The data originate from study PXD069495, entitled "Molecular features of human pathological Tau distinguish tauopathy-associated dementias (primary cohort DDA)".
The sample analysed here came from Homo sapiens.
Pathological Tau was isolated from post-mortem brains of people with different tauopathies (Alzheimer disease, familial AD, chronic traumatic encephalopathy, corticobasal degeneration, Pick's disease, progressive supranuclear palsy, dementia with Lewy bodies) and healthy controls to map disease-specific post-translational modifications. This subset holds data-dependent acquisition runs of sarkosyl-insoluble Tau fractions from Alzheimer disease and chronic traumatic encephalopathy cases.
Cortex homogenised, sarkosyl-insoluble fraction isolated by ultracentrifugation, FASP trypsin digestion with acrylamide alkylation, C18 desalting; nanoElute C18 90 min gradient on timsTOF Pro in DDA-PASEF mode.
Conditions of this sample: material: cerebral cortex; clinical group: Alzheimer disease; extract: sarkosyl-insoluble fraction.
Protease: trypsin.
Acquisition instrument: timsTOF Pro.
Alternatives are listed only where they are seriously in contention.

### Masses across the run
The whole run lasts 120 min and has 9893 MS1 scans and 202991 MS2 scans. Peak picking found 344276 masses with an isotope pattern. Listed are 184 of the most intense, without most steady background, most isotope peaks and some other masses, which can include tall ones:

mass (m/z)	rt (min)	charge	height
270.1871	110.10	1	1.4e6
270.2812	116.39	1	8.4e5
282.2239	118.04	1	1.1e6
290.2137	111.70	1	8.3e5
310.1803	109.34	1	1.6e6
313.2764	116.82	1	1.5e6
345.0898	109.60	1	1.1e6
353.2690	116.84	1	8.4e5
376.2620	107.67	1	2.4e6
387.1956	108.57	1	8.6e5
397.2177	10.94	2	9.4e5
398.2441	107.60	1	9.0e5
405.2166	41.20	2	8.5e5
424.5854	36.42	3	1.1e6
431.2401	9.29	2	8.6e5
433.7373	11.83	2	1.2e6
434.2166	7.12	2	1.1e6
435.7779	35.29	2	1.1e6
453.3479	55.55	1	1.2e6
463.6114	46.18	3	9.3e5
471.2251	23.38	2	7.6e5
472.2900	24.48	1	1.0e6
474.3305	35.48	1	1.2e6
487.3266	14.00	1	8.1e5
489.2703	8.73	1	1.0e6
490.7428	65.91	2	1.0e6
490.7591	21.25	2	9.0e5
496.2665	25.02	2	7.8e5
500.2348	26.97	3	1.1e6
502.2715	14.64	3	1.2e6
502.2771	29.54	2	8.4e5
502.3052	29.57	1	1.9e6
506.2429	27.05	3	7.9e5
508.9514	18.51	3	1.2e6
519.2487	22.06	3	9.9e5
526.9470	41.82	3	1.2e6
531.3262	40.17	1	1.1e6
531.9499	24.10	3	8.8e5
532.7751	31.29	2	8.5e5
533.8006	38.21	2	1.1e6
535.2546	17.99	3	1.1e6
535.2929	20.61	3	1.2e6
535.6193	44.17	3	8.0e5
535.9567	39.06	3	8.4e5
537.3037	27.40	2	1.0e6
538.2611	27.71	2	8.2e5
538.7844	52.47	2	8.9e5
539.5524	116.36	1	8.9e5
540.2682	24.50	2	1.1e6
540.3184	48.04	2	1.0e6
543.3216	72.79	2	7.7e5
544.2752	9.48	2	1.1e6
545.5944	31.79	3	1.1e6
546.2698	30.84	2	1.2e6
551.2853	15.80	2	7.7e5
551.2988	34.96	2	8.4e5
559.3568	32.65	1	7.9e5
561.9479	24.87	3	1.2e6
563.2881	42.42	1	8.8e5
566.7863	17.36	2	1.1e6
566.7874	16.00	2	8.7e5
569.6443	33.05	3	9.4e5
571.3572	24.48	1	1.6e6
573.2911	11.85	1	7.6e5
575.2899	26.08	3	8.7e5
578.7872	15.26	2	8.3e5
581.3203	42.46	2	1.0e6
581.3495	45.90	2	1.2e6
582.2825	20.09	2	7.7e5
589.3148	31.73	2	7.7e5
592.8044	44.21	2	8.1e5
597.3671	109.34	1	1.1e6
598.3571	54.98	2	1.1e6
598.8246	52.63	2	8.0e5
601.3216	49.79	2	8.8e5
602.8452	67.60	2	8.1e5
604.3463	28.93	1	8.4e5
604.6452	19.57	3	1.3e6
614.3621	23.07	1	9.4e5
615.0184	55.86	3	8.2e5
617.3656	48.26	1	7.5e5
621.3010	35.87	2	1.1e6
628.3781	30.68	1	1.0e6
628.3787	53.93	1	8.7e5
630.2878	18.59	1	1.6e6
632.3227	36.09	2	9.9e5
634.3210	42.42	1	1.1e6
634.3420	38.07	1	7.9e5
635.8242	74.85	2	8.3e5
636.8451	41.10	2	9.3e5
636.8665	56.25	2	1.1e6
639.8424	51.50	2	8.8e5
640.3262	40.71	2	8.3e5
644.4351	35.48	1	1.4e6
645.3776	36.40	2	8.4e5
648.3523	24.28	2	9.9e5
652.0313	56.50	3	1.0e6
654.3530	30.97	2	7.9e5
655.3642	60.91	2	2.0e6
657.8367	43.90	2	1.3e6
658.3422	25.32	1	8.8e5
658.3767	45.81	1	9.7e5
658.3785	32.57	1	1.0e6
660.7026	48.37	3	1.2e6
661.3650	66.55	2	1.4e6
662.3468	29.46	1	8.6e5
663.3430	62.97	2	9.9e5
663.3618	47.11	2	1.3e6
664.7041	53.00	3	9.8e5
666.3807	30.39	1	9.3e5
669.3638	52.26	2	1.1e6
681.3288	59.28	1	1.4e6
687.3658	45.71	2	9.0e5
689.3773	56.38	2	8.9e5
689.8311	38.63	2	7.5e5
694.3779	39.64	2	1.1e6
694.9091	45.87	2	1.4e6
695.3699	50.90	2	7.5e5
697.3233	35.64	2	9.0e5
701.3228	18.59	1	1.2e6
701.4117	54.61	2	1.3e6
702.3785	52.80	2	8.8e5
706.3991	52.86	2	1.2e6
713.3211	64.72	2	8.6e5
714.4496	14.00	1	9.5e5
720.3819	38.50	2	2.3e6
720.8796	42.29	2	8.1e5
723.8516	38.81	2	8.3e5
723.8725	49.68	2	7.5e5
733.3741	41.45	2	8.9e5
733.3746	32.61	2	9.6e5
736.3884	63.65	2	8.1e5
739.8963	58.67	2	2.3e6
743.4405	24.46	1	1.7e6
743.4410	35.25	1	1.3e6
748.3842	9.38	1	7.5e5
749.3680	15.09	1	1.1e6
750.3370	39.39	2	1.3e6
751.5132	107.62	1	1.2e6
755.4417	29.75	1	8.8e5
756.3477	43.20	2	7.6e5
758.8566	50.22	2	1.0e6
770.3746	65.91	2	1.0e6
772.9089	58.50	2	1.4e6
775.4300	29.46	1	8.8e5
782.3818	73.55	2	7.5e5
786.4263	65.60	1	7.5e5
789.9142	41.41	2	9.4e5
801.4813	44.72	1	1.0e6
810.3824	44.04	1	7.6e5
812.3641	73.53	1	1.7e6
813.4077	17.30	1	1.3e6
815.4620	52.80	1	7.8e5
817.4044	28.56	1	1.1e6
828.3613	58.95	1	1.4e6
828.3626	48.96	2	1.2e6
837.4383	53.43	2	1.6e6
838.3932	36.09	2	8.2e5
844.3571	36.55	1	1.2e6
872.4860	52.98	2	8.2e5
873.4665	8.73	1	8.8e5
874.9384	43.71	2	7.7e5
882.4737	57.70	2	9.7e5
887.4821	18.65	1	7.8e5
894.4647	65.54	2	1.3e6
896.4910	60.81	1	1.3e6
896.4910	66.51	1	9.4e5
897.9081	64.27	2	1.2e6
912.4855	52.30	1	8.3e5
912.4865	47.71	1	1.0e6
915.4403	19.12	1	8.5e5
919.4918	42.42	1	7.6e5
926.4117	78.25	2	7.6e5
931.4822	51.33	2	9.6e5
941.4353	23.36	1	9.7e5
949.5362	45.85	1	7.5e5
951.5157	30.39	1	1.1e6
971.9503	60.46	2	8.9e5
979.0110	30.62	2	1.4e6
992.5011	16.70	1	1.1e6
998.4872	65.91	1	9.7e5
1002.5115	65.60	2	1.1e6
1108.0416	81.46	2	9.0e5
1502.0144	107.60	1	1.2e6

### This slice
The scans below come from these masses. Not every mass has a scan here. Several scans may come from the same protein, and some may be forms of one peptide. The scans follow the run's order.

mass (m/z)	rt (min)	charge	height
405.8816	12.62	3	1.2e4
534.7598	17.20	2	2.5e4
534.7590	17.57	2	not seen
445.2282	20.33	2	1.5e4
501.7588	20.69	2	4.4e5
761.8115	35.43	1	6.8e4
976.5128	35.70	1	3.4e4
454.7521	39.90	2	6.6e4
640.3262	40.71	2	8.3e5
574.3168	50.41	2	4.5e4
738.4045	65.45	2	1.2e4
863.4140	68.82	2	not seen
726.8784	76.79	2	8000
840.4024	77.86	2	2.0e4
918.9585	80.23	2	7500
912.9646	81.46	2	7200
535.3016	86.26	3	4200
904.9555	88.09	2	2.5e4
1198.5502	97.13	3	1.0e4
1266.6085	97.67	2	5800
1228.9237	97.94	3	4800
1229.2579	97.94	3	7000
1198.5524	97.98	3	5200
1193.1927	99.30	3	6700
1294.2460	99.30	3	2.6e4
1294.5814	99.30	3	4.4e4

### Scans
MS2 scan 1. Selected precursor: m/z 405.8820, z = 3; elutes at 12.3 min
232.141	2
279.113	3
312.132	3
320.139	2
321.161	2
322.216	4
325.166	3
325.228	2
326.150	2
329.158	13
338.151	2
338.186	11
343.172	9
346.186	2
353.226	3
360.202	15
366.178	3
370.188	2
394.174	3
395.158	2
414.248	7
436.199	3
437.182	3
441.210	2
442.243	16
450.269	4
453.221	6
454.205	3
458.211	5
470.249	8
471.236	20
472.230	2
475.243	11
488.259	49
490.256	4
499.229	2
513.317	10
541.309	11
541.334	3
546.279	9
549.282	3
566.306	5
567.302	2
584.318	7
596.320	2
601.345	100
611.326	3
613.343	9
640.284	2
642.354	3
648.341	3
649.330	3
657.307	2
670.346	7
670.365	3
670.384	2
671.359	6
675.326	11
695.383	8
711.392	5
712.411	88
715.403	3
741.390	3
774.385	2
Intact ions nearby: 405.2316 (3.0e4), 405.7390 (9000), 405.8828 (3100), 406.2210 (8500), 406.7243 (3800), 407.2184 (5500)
Assignments: 312.132 [b3-NH3], 321.161 [y2-NH3], 329.158 [b3], 338.186 [y2], 414.248 [a4], 442.243 [b4], 458.211 [y3-NH3], 475.243 [y3], 513.317 [a5], 541.309 [b5], 546.279 [y4], 657.307 [y5-H2O], 670.346 [b6], 675.326 [y5], 741.390 [b7], 774.385 [y6]
ID: GRDIVEAHYR - 0.99
Protein: Glutamine synthetase (GLUL, P15104)

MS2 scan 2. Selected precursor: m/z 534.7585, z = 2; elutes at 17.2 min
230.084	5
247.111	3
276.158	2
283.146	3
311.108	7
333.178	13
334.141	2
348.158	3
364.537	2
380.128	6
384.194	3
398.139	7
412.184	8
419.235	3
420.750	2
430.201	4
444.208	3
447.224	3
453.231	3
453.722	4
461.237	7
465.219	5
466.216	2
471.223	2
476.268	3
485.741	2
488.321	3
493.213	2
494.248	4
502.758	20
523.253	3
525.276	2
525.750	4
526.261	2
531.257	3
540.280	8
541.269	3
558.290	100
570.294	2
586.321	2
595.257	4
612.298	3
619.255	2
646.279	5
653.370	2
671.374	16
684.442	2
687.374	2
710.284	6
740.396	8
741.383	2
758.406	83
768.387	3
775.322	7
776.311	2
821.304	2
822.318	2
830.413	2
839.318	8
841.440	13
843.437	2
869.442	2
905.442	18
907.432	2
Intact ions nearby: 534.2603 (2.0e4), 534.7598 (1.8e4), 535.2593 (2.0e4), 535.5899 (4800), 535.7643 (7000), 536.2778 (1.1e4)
Assignments: 247.111 [b2-CH4SO], 276.158 [y2], 311.108 [b2], 333.178 [y3], 334.141 [b3-CH4SO], 348.158 [internal M[Oxidation]SL], 380.128 [b3-H2O], 398.139 [b3], 412.184 [internal PQGE], 444.208 [y4-NH3], 447.224 [b4-CH4SO], 461.237 [y4], 493.213 [b4-H2O], 502.758 [parent-CH4SO++], 525.750 [parent-H2O++], 540.280 [y5-H2O], 541.269 [y5-NH3], 558.290 [y5], 653.370 [y6-H2O], 671.374 [y6], 740.396 [y7-H2O], 741.383 [y7-NH3], 758.406 [y7], 841.440 [y8-CH4SO], 905.442 [y8]
ID: YM[Oxidation]SLPQGEK - 0.99
Protein: Glutamine synthetase (GLUL, P15104)

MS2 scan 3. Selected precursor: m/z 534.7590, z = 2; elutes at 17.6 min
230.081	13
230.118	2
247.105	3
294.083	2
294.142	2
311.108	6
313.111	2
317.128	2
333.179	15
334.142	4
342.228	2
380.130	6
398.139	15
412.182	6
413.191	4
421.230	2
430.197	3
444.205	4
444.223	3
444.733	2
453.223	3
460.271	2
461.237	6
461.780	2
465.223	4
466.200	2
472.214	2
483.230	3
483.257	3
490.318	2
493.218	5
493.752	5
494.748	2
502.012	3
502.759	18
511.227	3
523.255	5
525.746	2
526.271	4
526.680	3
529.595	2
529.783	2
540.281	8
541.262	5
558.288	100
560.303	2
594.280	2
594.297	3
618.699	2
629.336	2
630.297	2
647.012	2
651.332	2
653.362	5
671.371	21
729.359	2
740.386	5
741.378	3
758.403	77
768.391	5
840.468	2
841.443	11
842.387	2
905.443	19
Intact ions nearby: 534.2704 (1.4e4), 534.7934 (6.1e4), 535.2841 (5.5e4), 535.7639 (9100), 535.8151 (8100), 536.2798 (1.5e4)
Same precursor as scan 2 and at about the same time. Recurring here: scan 2's b2, b3, y3, y4, y5, y6, y7 and y8.
Assignments: 311.108 [b2], 333.179 [y3], 334.142 [b3-CH4SO], 380.130 [b3-H2O], 398.139 [b3], 412.182 [internal PQGE], 444.205 [y4-NH3], 444.223 [y8-H2O++], 453.223 [y8++], 461.237 [y4], 483.230 [a4], 493.218 [b4-H2O], 502.759 [parent-CH4SO++], 511.227 [b4], 525.746 [parent-H2O++], 540.281 [y5-H2O], 541.262 [y5-NH3], 558.288 [y5], 653.362 [y6-H2O], 671.371 [y6], 729.359 [b7-CH4SO], 740.386 [y7-H2O], 741.378 [y7-NH3], 758.403 [y7], 841.443 [y8-CH4SO], 905.443 [y8]
ID: YM[Oxidation]SLPQGEK - 0.99
Protein: Glutamine synthetase (GLUL, P15104)

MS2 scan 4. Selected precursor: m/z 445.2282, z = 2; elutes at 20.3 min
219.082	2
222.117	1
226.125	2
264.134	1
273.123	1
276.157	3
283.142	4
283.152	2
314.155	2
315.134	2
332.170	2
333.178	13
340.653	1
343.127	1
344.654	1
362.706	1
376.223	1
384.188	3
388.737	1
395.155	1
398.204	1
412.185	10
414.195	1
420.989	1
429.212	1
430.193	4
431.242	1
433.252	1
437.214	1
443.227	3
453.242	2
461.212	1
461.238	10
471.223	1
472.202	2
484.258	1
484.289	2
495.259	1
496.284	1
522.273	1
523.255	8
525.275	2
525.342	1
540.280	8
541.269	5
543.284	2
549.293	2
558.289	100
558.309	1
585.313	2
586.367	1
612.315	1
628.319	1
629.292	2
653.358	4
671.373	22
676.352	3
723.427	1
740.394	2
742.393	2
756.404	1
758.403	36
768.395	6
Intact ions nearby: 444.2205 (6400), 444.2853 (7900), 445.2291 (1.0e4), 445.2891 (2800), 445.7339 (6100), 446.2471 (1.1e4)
Relative to scan 2, the neutral mass is about 179.06 Da lighter. Recurring here: scan 2's y2, y3, y4, y5, y6 and y7. Moved by the same mass: scan 2's b3 to 219.082 (b2 here).
Assignments: 219.082 [b2], 222.117 [y4-H2O++], 276.157 [y2], 283.142 [internal PQG], 314.155 [b3-H2O], 315.134 [internal QGE], 332.170 [b3], 333.178 [y3], 412.185 [internal PQGE], 429.212 [b4], 443.227 [y4-H2O], 461.238 [y4], 540.280 [y5-H2O], 541.269 [y5-NH3], 558.289 [y5], 653.358 [y6-H2O], 671.373 [y6], 740.394 [y7-H2O], 758.403 [y7]
ID: MSLPQGEK - 0.99
Protein: Glutamine synthetase (GLUL, P15104)

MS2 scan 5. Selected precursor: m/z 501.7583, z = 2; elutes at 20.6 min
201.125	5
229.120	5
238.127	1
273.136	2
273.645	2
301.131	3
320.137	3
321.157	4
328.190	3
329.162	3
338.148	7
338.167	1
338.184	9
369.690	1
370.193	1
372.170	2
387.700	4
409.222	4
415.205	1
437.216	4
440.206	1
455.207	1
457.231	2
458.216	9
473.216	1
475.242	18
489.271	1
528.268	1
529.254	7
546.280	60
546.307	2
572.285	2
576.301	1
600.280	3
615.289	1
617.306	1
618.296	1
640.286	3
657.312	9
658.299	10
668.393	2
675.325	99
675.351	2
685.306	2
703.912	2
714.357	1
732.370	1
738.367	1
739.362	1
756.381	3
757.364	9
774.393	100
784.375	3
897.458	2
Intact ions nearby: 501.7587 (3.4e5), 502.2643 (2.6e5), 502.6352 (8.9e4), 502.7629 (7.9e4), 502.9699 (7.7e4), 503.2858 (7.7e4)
Compared with scan 1, the neutral mass is about 213.12 Da lighter. Recurring here: that scan's y2, y3, y4, y5 and y6. Moved by the same mass: scan 1's b4 to 229.120 (b2 here), b5 to 328.190 (b3 here), b6 to 457.231 (b4 here), b7 to 528.268 (b5 here).
Assignments: 201.125 [a2], 229.120 [b2], 273.136 [internal HY-CO], 273.645 [y4++], 301.131 [internal HY], 320.137 [internal EAH-H2O], 321.157 [y2-NH3], 328.190 [b3], 329.162 [y5-H2O++], 338.148 [internal EAH], 338.167 [y5++], 338.184 [y2], 372.170 [internal AHY], 387.700 [y6++], 437.216 [internal VEAH], 457.231 [b4], 458.216 [y3-NH3], 475.242 [y3], 528.268 [b5], 529.254 [y4-NH3], 546.280 [y4], 657.312 [y5-H2O], 658.299 [y5-NH3], 675.325 [y5], 756.381 [y6-H2O], 757.364 [y6-NH3], 774.393 [y6]
ID: DIVEAHYR - 0.99
Protein: Glutamine synthetase (GLUL, P15104)

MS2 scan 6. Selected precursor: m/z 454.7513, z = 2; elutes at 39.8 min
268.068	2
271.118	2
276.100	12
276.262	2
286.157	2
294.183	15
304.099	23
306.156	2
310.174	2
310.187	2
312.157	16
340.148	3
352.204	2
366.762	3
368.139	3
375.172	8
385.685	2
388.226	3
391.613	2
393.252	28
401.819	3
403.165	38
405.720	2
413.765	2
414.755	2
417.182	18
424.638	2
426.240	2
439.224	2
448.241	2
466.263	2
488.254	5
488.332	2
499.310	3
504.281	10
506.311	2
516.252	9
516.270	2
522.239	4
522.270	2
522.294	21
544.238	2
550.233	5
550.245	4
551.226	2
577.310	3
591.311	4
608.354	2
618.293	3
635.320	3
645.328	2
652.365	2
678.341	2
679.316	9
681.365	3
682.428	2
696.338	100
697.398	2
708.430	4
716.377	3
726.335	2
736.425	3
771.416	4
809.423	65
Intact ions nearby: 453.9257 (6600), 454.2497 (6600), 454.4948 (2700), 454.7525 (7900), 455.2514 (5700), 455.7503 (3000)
Assignments: 276.100 [internal C[Propionamide]E-CO], 294.183 [y2], 304.099 [internal C[Propionamide]E], 393.252 [y3], 403.165 [internal C[Propionamide]EV], 417.182 [internal LC[Propionamide]E], 488.254 [a4], 504.281 [y4-H2O], 516.252 [b4], 522.294 [y4], 550.233 [internal C[Propionamide]EVF], 678.341 [y5-H2O], 679.316 [y5-NH3], 696.338 [y5], 809.423 [y6]
ID: VLC[Propionamide]EVFK - 0.99
Protein: Glutamine synthetase (GLUL, P15104)

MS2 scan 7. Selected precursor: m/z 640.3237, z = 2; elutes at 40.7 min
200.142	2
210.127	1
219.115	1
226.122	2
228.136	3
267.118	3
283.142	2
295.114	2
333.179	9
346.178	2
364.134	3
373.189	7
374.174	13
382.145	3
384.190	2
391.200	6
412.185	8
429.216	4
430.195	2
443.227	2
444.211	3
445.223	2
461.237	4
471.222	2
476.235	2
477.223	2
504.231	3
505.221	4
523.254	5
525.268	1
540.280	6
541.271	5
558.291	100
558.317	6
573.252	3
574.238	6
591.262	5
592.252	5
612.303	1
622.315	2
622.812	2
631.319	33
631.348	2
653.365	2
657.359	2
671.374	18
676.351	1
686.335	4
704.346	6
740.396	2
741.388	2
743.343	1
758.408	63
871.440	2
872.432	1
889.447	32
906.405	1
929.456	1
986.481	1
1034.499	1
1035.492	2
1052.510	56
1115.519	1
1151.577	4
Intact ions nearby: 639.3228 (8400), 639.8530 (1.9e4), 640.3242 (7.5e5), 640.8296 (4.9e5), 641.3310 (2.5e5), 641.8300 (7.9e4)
Against scan 4, the neutral mass is about 390.19 Da heavier. Shared peaks include that scan's y3, y4, y5, y6 and y7.
Assignments: 200.142 [a2], 210.127 [b2-H2O], 226.122 [internal PQ], 228.136 [b2], 267.118 [internal YM-CO], 283.142 [internal PQG], 295.114 [internal YM], 333.179 [y3], 364.134 [internal YMS-H2O], 373.189 [b3-H2O], 374.174 [b3-NH3], 382.145 [internal YMS], 391.200 [b3], 412.185 [internal PQGE], 429.216 [internal MSLP], 443.227 [y4-H2O], 444.211 [y4-NH3], 445.223 [y8++], 461.237 [y4], 504.231 [b4-H2O], 540.280 [y5-H2O], 558.291 [y5], 591.262 [b5-H2O], 592.252 [b5-NH3], 631.319 [parent-H2O++], 653.365 [y6-H2O], 671.374 [y6], 704.346 [b6-H2O], 740.396 [y7-H2O], 741.388 [y7-NH3], 758.408 [y7], 871.440 [y8-H2O], 889.447 [y8], 929.456 [b8-H2O], 986.481 [b9-H2O], 1034.499 [y9-H2O], 1035.492 [y9-NH3], 1052.510 [y9], 1115.519 [b10-H2O], 1151.577 [y10]
ID: QVYMSLPQGEK - 0.99
Protein: Glutamine synthetase (GLUL, P15104)

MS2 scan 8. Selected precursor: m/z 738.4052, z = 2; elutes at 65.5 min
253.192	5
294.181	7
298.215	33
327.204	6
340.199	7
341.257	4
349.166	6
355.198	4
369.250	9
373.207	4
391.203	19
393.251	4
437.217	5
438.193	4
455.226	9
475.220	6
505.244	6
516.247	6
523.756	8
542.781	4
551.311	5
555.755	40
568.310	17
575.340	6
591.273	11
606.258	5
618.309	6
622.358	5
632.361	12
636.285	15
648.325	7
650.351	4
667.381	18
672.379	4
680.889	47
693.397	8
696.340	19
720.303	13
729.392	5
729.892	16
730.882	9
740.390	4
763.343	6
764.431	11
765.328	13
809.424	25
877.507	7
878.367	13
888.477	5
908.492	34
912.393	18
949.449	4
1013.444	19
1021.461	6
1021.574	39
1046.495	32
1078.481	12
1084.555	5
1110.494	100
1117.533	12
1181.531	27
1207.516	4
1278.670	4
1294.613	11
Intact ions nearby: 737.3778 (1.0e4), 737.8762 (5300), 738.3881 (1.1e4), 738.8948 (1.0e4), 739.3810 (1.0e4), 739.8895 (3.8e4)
Against scan 6, this peptide measures about 567.31 Da heavier. Shared peaks include that scan's y2, y3, y5 and y6.
Assignments: 294.181 [y2], 340.199 [internal PNK], 341.257 [internal KLV], 393.251 [y3], 437.217 [b4-H2O], 455.226 [b4], 516.247 [internal VLC[Propionamide]E], 568.310 [b5], 575.340 [y9++], 632.361 [y10++], 650.351 [b6-NH3], 667.381 [b6], 672.379 [y11-NH3++], 680.889 [y11++], 696.340 [y5], 729.392 [parent-H2O++], 729.892 [parent-NH3++], 809.424 [y6], 908.492 [y7], 1021.574 [y8]
ID: DPNKLVLC[Propionamide]EVFK - 0.99
Protein: Glutamine synthetase (GLUL, P15104)

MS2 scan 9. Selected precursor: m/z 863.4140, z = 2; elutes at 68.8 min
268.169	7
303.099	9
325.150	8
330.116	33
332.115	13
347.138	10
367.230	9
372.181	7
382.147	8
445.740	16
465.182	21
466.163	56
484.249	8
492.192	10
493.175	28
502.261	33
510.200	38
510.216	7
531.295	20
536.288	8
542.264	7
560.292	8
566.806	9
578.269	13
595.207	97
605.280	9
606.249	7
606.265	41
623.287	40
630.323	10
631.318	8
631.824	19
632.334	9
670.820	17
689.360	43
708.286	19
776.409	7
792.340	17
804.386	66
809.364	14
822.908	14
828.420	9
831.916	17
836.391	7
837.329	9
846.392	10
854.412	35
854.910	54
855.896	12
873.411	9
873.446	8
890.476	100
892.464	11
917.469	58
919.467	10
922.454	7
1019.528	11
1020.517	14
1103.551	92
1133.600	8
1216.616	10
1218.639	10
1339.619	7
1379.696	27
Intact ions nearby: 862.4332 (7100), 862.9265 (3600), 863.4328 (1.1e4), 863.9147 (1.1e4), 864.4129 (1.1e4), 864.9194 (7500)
Assignments: 330.116 [b3-NH3], 347.138 [b3], 492.192 [b4-H2O], 493.175 [b4-NH3], 510.200 [b4], 531.295 [y5], 605.280 [b5-H2O], 606.265 [b5-NH3], 623.287 [b5], 632.334 [y6], 689.360 [y7], 792.340 [b6-NH3], 804.386 [y8], 809.364 [b6], 854.412 [parent-H2O++], 854.910 [parent-NH3++], 917.469 [y9], 922.454 [b7], 1103.551 [y10], 1379.696 [y12]
ID: QAM[Oxidation]YIWIDGTGEGLR - 0.99
Protein: Glutamine synthetase (GLUL, P15104)

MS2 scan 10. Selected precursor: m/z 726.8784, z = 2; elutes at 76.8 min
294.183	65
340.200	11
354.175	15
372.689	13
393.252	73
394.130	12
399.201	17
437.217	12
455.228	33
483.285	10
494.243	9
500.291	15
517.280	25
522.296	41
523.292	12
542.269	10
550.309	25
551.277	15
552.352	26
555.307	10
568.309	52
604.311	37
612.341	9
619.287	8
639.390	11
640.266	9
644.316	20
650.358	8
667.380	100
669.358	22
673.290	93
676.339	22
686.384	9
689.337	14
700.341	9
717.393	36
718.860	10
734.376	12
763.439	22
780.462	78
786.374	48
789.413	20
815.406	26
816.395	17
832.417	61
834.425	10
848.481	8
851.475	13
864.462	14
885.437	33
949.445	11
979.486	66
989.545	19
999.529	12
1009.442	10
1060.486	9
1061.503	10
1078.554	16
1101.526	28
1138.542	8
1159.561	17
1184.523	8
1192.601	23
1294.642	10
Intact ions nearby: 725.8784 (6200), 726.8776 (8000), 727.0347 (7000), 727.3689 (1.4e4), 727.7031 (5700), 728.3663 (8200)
Against scan 8, the neutral mass is about 23.05 Da lighter. Recurring here: that scan's b4, b5, b6, y2 and y3. Moved by the same mass, divided by the ion's charge: scan 8's y5 to 673.290, y6 to 786.374, y7 to 885.437, y11++ to 669.358.
Assignments: 294.183 [y2], 340.200 [internal PNK], 393.252 [y3], 394.130 [internal LC[Trioxidation]E], 437.217 [b4-H2O], 455.228 [b4], 522.296 [y4], 550.309 [b5-H2O], 551.277 [b5-NH3], 552.352 [internal PNKLV], 555.307 [y9-NH3++], 568.309 [b5], 639.390 [a6], 650.358 [b6-NH3], 667.380 [b6], 669.358 [y11++], 673.290 [y5], 763.439 [b7-NH3], 780.462 [b7], 786.374 [y6], 885.437 [y7], 1060.486 [b9], 1159.561 [b10]
ID: DPNKLVLC[Trioxidation]EVFK - 0.90
Protein: Glutamine synthetase (GLUL, P15104)

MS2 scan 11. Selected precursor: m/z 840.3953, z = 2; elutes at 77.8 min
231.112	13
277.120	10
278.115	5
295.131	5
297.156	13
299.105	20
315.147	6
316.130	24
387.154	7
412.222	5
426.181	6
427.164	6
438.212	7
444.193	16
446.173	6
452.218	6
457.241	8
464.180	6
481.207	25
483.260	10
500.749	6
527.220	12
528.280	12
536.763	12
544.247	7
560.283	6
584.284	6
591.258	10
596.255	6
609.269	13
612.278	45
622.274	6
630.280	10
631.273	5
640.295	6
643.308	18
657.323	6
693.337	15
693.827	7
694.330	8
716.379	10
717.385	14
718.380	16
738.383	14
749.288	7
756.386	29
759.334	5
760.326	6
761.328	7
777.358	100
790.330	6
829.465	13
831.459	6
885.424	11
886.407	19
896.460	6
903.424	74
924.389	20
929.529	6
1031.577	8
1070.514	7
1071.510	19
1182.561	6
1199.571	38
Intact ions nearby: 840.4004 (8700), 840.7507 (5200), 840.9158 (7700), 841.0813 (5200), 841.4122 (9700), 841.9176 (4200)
Assignments: 277.120 [y2-H2O], 295.131 [y2], 297.156 [internal PAQ], 315.147 [internal QW], 316.130 [internal WE], 444.193 [internal M[Oxidation]PAQ], 457.241 [b5], 481.207 [y3], 528.280 [b6], 591.258 [y4-H2O], 609.269 [y4], 612.278 [internal PAQWE], 640.295 [b7-NH3], 657.323 [b7], 738.383 [b8-H2O], 756.386 [b8], 759.334 [y6-H2O], 760.326 [y6-NH3], 777.358 [y6], 885.424 [b9-H2O], 886.407 [b9-NH3], 903.424 [b9], 924.389 [y7], 1071.510 [b11], 1182.561 [b12-NH3], 1199.571 [b12]
ID: IAGTNAEVM[Oxidation]PAQWEF - 0.99
Protein: Glutamine synthetase (GLUL, P15104)

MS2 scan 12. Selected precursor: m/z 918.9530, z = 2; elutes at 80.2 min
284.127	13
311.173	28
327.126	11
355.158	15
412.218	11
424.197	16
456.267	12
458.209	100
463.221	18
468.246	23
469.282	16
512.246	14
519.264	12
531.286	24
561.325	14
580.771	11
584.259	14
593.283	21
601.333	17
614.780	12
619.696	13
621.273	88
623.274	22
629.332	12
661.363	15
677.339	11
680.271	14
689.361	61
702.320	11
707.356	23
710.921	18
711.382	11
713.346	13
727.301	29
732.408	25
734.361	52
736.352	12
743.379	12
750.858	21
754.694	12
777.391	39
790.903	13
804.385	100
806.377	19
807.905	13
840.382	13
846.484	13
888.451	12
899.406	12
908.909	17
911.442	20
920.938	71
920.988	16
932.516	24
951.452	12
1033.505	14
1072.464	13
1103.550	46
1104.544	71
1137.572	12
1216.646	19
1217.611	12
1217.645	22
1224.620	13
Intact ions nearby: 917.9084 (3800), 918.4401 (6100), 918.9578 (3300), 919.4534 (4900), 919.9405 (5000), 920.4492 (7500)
Assignments: 458.209 [b4], 531.286 [y5], 621.273 [b5], 689.361 [y7], 734.361 [b6], 804.385 [y8], 1033.505 [b8], 1103.550 [y10], 1216.646 [y11], 1217.645 [y11 M+1]
ID: [Formyl]-VQAMYIWIDGTGEGLR - 0.40
Protein: Glutamine synthetase (GLUL, P15104), if the peptide is right

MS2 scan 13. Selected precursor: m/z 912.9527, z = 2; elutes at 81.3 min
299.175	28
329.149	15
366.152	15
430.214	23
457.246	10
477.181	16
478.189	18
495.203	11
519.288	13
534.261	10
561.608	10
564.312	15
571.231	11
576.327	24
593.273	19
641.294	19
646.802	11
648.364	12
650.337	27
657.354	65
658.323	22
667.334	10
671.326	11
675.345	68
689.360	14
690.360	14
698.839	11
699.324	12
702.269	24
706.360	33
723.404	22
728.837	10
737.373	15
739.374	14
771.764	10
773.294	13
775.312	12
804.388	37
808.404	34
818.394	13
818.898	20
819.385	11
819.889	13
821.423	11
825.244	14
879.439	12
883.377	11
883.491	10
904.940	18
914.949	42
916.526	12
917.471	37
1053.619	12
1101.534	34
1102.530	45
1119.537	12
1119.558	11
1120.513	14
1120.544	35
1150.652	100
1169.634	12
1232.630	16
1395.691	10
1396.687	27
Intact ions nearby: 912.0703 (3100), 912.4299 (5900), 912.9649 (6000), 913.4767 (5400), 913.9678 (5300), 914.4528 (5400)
Assignments: 299.175 [b3], 366.152 [internal AMY], 430.214 [b4], 457.246 [y4-NH3], 593.273 [b5], 689.360 [y7], 706.360 [b6], 804.388 [y8], 917.471 [y9], 1101.534 [y10-H2O], 1102.530 [y10-NH3], 1119.537 [y10], 1232.630 [y11], 1395.691 [y12]
ID: VQAMYIW[Oxidation]IDGTGEGLR - 0.40
Protein: Glutamine synthetase (GLUL, P15104), if the peptide is right

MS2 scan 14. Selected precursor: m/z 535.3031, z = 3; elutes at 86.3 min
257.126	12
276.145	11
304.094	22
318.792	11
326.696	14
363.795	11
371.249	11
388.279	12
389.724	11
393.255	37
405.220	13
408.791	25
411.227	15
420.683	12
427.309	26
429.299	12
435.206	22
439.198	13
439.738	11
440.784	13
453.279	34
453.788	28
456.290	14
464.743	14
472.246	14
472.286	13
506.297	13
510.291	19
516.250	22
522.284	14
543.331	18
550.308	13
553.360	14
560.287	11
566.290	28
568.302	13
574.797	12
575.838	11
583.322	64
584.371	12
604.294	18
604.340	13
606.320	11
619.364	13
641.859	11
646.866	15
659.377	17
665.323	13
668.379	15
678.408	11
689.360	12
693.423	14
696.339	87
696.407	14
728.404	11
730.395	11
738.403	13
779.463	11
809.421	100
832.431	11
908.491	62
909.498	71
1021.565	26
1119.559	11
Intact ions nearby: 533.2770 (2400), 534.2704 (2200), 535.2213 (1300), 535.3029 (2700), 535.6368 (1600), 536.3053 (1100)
Relative to scan 8, this peptide measures about 128.09 Da heavier. Recurring here: that scan's y3, y5, y6, y7 and y8. Moved by the same mass: that scan's b4 to 583.322 (b5 here), b5 to 696.407 (b6 here).
Assignments: 389.724 [b7-NH3++], 393.255 [y3], 405.220 [y6++], 453.279 [internal PNKL], 516.250 [internal VLC[Propionamide]E], 522.284 [y4], 566.290 [b5-NH3], 583.322 [b5], 606.320 [b10++], 646.866 [b11-H2O++], 696.339 [y5], 696.407 [b6], 738.403 [y12++], 809.421 [y6], 908.491 [y7], 909.498 [y7 M+1], 1021.565 [y8]
ID: KDPNKLVLC[Propionamide]EVFK - 0.99
Protein: Glutamine synthetase (GLUL, P15104)

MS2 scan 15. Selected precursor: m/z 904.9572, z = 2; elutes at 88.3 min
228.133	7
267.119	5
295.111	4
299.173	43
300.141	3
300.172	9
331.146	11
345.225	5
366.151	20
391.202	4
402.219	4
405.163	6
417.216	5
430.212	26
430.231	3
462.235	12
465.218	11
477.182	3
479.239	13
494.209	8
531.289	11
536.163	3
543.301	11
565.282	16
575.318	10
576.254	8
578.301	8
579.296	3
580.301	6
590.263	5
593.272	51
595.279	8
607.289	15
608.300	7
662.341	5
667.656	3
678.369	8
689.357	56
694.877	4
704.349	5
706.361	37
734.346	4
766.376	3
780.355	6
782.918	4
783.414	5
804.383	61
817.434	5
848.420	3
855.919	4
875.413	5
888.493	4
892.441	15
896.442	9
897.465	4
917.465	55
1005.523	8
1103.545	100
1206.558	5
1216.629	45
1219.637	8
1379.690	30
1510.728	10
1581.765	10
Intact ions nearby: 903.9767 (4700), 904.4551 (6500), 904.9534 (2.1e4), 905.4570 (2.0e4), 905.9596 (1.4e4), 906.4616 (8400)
Compared with scan 9, the neutral mass is about 83.09 Da heavier. Shared peaks include that scan's y5, y7, y8, y9, y10 and y12. Shifted by that mass: that scan's b4 to 593.272 (b5 here), b5 to 706.361 (b6 here), b6 to 892.441 (b7 here), b7 to 1005.523 (b8 here).
Assignments: 228.133 [b2], 295.111 [internal MY], 299.173 [b3], 300.172 [internal IW], 331.146 [internal QAM], 345.225 [y3], 402.219 [a4], 430.212 [b4], 494.209 [internal QAMY], 531.289 [y5], 565.282 [a5], 576.254 [b5-NH3], 593.272 [b5], 689.357 [y7], 706.361 [b6], 804.383 [y8], 875.413 [b7-NH3], 892.441 [b7], 896.442 [parent-NH3++], 917.465 [y9], 1005.523 [b8], 1103.545 [y10], 1216.629 [y11], 1379.690 [y12], 1510.728 [y13], 1581.765 [y14]
ID: VQAMYIWIDGTGEGLR - 0.99
Protein: Glutamine synthetase (GLUL, P15104)

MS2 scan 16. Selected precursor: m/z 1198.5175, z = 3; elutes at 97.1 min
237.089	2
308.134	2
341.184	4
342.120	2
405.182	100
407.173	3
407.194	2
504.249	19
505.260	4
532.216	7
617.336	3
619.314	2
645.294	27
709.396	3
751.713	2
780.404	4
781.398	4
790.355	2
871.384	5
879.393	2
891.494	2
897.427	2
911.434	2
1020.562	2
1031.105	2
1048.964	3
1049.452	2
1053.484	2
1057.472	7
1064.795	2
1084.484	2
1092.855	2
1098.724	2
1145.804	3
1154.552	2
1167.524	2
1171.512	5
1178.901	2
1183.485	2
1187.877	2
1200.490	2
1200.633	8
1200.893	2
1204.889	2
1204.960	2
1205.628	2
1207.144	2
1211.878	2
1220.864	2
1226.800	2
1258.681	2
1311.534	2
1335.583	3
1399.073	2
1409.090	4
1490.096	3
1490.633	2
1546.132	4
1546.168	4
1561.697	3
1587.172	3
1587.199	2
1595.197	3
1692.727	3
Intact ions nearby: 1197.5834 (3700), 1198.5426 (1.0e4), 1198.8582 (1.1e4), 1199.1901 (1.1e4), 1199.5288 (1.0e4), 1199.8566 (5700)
Assignments: 237.089 [y2], 341.184 [y4-CH4SO], 405.182 [y4], 504.249 [y5], 532.216 [b4], 617.336 [y6], 645.294 [b5], 780.404 [y7], 871.384 [b7], 911.434 [y8], 1057.472 [b8], 1171.512 [b9], 1490.633 [b12]
ID: C[Propionamide]VEELPEWNFDGSSTLQSEGSNSDMYLVPAAM[Oxidation] - 0.85
Protein: Glutamine synthetase (GLUL, P15104)

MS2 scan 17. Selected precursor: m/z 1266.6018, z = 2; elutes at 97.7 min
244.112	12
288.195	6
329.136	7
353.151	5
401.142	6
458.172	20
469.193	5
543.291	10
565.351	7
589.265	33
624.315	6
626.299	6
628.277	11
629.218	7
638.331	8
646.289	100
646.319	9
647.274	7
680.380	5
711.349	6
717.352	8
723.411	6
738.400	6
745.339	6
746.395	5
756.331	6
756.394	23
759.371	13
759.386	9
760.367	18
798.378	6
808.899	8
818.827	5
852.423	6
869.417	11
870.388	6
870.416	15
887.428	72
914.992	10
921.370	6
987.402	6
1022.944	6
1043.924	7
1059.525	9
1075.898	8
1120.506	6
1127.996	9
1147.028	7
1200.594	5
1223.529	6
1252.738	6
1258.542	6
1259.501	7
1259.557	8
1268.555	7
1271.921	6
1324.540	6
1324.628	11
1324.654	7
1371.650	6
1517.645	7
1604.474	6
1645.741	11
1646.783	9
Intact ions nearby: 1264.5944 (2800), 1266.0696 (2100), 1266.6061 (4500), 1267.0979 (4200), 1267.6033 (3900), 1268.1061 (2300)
Assignments: 458.172 [internal GPC[Propionamide]E], 589.265 [y5], 628.277 [y6-H2O], 646.289 [y6], 756.394 [b8], 759.371 [y7], 869.417 [b9-H2O], 870.416 [b9-NH3], 887.428 [b9]
ID: IAGTNAEVMPAQWEFQIGPC[Propionamide]EGI - 0.90
Protein: Glutamine synthetase (GLUL, P15104)

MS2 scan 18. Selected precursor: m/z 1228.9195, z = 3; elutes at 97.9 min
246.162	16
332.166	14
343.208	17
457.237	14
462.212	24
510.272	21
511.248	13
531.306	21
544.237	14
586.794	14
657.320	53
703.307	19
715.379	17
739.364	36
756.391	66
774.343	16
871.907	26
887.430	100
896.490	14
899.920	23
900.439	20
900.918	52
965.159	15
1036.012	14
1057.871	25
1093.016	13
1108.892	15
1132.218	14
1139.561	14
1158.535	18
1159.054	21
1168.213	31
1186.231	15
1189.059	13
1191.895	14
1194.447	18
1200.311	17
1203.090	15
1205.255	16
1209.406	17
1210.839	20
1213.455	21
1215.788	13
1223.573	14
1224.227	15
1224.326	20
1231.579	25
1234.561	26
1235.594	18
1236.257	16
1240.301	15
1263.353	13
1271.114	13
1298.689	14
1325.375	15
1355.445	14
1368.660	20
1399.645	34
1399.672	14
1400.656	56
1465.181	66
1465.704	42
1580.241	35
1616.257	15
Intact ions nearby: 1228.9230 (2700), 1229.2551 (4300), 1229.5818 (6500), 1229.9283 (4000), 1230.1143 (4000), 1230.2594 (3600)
Relative to scan 11, the neutral mass is about 2004.96 Da heavier. Shared peaks include scan 11's b5, b7 and b8.
Assignments: 332.166 [internal ISM], 457.237 [b5], 510.272 [b6-H2O], 511.248 [b6-NH3], 531.306 [y4], 657.320 [b7], 739.364 [b8-NH3], 756.391 [b8], 887.430 [b9], 896.490 [y7], 899.920 [y16++], 1158.535 [y20++], 1399.672 [y24++], 1465.181 [y25++]
ID: IAGTNAEVMPAQWEFQIGPC[Propionamide]EGISMGDHLWVAR - 0.90
Protein: Glutamine synthetase (GLUL, P15104)

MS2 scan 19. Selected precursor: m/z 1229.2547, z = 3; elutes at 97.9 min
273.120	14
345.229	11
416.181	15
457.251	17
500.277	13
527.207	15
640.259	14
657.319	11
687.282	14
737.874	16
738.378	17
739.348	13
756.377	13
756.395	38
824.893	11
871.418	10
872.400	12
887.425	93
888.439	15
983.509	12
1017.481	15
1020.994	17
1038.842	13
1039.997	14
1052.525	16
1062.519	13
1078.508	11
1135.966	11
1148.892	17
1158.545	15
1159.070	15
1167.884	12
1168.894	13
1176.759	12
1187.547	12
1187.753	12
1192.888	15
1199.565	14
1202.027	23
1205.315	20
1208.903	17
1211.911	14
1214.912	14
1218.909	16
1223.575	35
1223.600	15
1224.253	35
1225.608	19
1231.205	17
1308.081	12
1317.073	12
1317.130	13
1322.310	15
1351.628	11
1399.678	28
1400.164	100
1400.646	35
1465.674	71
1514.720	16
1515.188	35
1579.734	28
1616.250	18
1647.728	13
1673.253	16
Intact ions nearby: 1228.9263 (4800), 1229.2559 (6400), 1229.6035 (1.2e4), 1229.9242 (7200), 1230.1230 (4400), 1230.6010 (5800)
Relative to scan 18, this peptide measures about 1.01 Da heavier. Recurring here: that scan's b7, b8, b9 and y20++. Moved by the same mass, divided by the ion's charge: that scan's y24++ to 1400.164, y25++ to 1465.674.
Assignments: 273.120 [internal GTN], 345.229 [y3], 657.319 [b7], 738.378 [b8-H2O], 739.348 [b8-NH3], 756.395 [b8], 871.418 [y15++], 887.425 [b9], 1158.545 [y20++], 1223.575 [parent-NH3+++], 1351.628 [y23++], 1400.164 [y24++], 1465.674 [y25++], 1515.188 [y26++], 1579.734 [y27++]
ID: IAGTNAEVMPAQ[Deamidated]WEFQIGPC[Propionamide]EGISMGDHLWVAR - 0.55 / IAGTNAEVMPAQWEFQ[Deamidated]IGPC[Propionamide]EGISMGDHLWVAR - 0.30
Too few site-determining ions to place the modification firmly.
Protein: Glutamine synthetase (GLUL, P15104)

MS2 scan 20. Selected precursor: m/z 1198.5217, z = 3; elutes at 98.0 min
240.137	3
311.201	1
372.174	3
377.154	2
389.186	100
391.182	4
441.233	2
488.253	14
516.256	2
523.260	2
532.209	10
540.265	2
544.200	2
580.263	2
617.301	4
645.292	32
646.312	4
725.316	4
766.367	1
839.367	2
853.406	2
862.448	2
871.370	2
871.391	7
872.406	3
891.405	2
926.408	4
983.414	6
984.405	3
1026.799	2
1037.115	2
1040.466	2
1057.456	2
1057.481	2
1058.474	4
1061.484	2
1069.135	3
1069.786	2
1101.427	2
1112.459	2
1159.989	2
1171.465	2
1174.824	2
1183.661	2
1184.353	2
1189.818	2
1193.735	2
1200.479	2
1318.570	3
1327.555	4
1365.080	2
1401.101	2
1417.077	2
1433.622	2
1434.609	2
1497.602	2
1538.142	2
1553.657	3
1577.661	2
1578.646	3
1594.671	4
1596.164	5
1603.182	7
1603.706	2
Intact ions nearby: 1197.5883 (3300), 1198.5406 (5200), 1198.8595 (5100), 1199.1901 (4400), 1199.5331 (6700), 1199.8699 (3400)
Same precursor as scan 16. A modification may sit on another residue here, which would move the fragments between the two sites. Shared peaks include scan 16's b4, b5, b7 and b8.
Assignments: 372.174 [internal EEL], 389.186 [y4], 488.253 [y5], 523.260 [internal M[Oxidation]YLV], 532.209 [b4], 617.301 [a5], 645.292 [b5], 871.391 [b7], 1057.456 [b8], 1318.570 [b10], 1433.622 [b11], 1577.661 [b13]
ID: C[Propionamide]VEELPEWNFDGSSTLQSEGSNSDM[Oxidation]YLVPAAM - 0.90
Protein: Glutamine synthetase (GLUL, P15104)

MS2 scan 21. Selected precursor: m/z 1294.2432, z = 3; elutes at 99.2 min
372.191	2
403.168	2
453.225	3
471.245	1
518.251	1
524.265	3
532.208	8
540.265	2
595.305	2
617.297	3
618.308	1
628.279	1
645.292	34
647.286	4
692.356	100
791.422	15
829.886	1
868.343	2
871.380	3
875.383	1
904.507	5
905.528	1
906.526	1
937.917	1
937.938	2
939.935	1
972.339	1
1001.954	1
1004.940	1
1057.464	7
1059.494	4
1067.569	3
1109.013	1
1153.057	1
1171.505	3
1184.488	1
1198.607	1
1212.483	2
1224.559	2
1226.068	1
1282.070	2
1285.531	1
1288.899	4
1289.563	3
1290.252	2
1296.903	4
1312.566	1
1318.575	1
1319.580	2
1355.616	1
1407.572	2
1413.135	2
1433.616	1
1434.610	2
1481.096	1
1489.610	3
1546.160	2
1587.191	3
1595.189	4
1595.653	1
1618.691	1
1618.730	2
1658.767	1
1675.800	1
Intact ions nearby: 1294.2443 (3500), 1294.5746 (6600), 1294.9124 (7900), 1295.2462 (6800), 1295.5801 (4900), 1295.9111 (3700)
Compared with scan 20, this peptide measures about 287.16 Da heavier. Shared peaks include that scan's b4, b5, b7, b8, b10 and b11.
Assignments: 403.168 [b3], 453.225 [y3], 471.245 [internal VEEL], 524.265 [y4], 532.208 [b4], 595.305 [y5], 617.297 [a5], 645.292 [b5], 692.356 [y6], 791.422 [y7], 829.886 [y15++], 871.380 [b7], 904.507 [y8], 937.917 [y17++], 1001.954 [y18++], 1057.464 [b8], 1067.569 [y9], 1109.013 [y20++], 1171.505 [b9], 1198.607 [y10], 1224.559 [y23++], 1282.070 [y24++], 1318.575 [b10], 1319.580 [b10 M+1], 1355.616 [y25++], 1433.616 [b11], 1434.610 [b11 M+1], 1618.730 [y29++], 1658.767 [y15]
ID: C[Propionamide]VEELPEWNFDGSSTLQSEGSNSDMYLVPAAMFR - 0.99
Protein: Glutamine synthetase (GLUL, P15104)

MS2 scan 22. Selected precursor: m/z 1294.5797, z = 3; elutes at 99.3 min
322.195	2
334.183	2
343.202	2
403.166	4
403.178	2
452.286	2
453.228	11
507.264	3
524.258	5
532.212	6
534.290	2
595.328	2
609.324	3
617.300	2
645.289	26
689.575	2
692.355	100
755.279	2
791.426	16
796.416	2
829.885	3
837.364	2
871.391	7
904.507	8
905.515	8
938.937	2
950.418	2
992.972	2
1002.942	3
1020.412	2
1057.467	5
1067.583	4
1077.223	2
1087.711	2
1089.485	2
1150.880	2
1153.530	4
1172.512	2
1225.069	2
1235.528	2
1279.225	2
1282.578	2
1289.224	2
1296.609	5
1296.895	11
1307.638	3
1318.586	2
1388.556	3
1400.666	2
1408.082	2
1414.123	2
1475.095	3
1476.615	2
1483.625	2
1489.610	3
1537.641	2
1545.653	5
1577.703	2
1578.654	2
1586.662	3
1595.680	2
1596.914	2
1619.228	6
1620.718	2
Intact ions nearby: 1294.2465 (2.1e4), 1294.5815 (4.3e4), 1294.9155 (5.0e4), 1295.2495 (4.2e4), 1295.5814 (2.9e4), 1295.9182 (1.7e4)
Assignments: 403.166 [b3], 453.228 [y3], 507.264 [internal MYLV], 524.258 [y4], 532.212 [b4], 534.290 [y9++], 617.300 [a5], 645.289 [b5], 692.355 [y6], 791.426 [y7], 871.391 [b7], 904.507 [y8], 905.515 [y8 M+1], 1057.467 [b8], 1067.583 [y9], 1225.069 [y23++], 1282.578 [y24++], 1296.609 [y11-NH3], 1318.586 [b10], 1400.666 [y12], 1619.228 [y29++]
ID: C[Propionamide]VEELPEWNFDGSSTLQSEGSN[Deamidated]SDMYLVPAAMFR - 0.25 / C[Propionamide]VEELPEWN[Deamidated]FDGSSTLQSEGSNSDMYLVPAAMFR - 0.25 / C[Propionamide]VEELPEWNFDGSSTLQ[Deamidated]SEGSNSDMYLVPAAMFR - 0.15 / C[Propionamide]VEELPEWNFDGSSTLQSEGSNSDMYLVPAAMFR as its M+1 isotope - 0.10
Protein: Glutamine synthetase (GLUL, P15104), if the peptide is right

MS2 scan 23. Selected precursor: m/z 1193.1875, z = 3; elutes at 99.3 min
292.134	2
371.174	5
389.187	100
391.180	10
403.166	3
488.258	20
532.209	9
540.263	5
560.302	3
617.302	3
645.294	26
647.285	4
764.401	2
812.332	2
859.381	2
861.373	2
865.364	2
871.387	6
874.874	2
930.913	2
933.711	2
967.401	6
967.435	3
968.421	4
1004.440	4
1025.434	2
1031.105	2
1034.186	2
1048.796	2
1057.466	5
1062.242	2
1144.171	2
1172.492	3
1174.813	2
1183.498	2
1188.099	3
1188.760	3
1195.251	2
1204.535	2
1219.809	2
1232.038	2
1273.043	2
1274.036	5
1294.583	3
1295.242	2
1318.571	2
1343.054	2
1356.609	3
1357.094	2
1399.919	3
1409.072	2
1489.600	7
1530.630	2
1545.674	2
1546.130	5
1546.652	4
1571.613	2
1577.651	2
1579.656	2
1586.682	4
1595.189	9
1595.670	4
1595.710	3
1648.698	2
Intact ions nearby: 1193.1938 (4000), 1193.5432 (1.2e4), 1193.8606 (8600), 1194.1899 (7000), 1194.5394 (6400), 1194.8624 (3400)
Compared with scan 16, the neutral mass is about 15.99 Da lighter. The peaks in common include scan 16's b4, b5, b7 and b8. Moved by the same mass: that scan's y4 to 389.187, y5 to 488.258, y7 to 764.401.
Assignments: 292.134 [y3], 371.174 [y4-H2O], 389.187 [y4], 403.166 [b3], 488.258 [y5], 532.209 [b4], 617.302 [a5], 645.294 [b5], 764.401 [y7], 871.387 [b7], 1057.466 [b8], 1318.571 [b10], 1577.651 [b13]
ID: C[Propionamide]VEELPEWNFDGSSTLQSEGSNSDMYLVPAAM - 0.90
Protein: Glutamine synthetase (GLUL, P15104)

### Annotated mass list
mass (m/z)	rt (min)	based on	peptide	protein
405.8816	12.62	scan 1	GRDIVEAHYR	GLUL
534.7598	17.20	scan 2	YM[Oxidation]SLPQGEK	GLUL
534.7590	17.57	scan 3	YM[Oxidation]SLPQGEK	GLUL
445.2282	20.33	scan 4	MSLPQGEK	GLUL
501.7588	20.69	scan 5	DIVEAHYR	GLUL
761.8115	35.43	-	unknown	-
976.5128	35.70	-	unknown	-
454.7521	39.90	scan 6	VLC[Propionamide]EVFK	GLUL
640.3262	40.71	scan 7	QVYMSLPQGEK	GLUL
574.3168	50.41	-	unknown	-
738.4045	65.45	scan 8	DPNKLVLC[Propionamide]EVFK	GLUL
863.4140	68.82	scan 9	QAM[Oxidation]YIWIDGTGEGLR	GLUL
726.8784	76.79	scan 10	DPNKLVLC[Trioxidation]EVFK	GLUL
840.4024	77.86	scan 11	IAGTNAEVM[Oxidation]PAQWEF	GLUL
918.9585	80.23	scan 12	[Formyl]-VQAMYIWIDGTGEGLR (only a guess)	GLUL, if the peptide is right
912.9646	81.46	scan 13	VQAMYIW[Oxidation]IDGTGEGLR (only a guess)	GLUL, if the peptide is right
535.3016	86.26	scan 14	KDPNKLVLC[Propionamide]EVFK	GLUL
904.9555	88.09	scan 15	VQAMYIWIDGTGEGLR	GLUL
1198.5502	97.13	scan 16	C[Propionamide]VEELPEWNFDGSSTLQSEGSNSDMYLVPAAM[Oxidation]	GLUL
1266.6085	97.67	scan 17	IAGTNAEVMPAQWEFQIGPC[Propionamide]EGI	GLUL
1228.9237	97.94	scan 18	IAGTNAEVMPAQWEFQIGPC[Propionamide]EGISMGDHLWVAR	GLUL
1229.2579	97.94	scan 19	IAGTNAEVMPAQ[Deamidated]WEFQIGPC[Propionamide]EGISMGDHLWVAR (site uncertain)	GLUL
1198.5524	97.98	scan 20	C[Propionamide]VEELPEWNFDGSSTLQSEGSNSDM[Oxidation]YLVPAAM	GLUL
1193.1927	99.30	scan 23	C[Propionamide]VEELPEWNFDGSSTLQSEGSNSDMYLVPAAM	GLUL
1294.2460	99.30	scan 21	C[Propionamide]VEELPEWNFDGSSTLQSEGSNSDMYLVPAAMFR	GLUL
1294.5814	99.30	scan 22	C[Propionamide]VEELPEWNFDGSSTLQSEGSN[Deamidated]SDMYLVPAAMFR (only a guess)	GLUL, if the peptide is right

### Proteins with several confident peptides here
- Scans 1, 2, 3, 4, 5, 6, 7, 8, 9, 10, 11, 14, 15, 16, 17, 18, 19, 20, 21 and 23: 15 peptides of Glutamine synthetase (GLUL, P15104). These scans cover residues 15-41, 53-86, 91-103, 172-181 and 190-222 of its 373 residues. Scans 12, 13 and 22 may belong here too.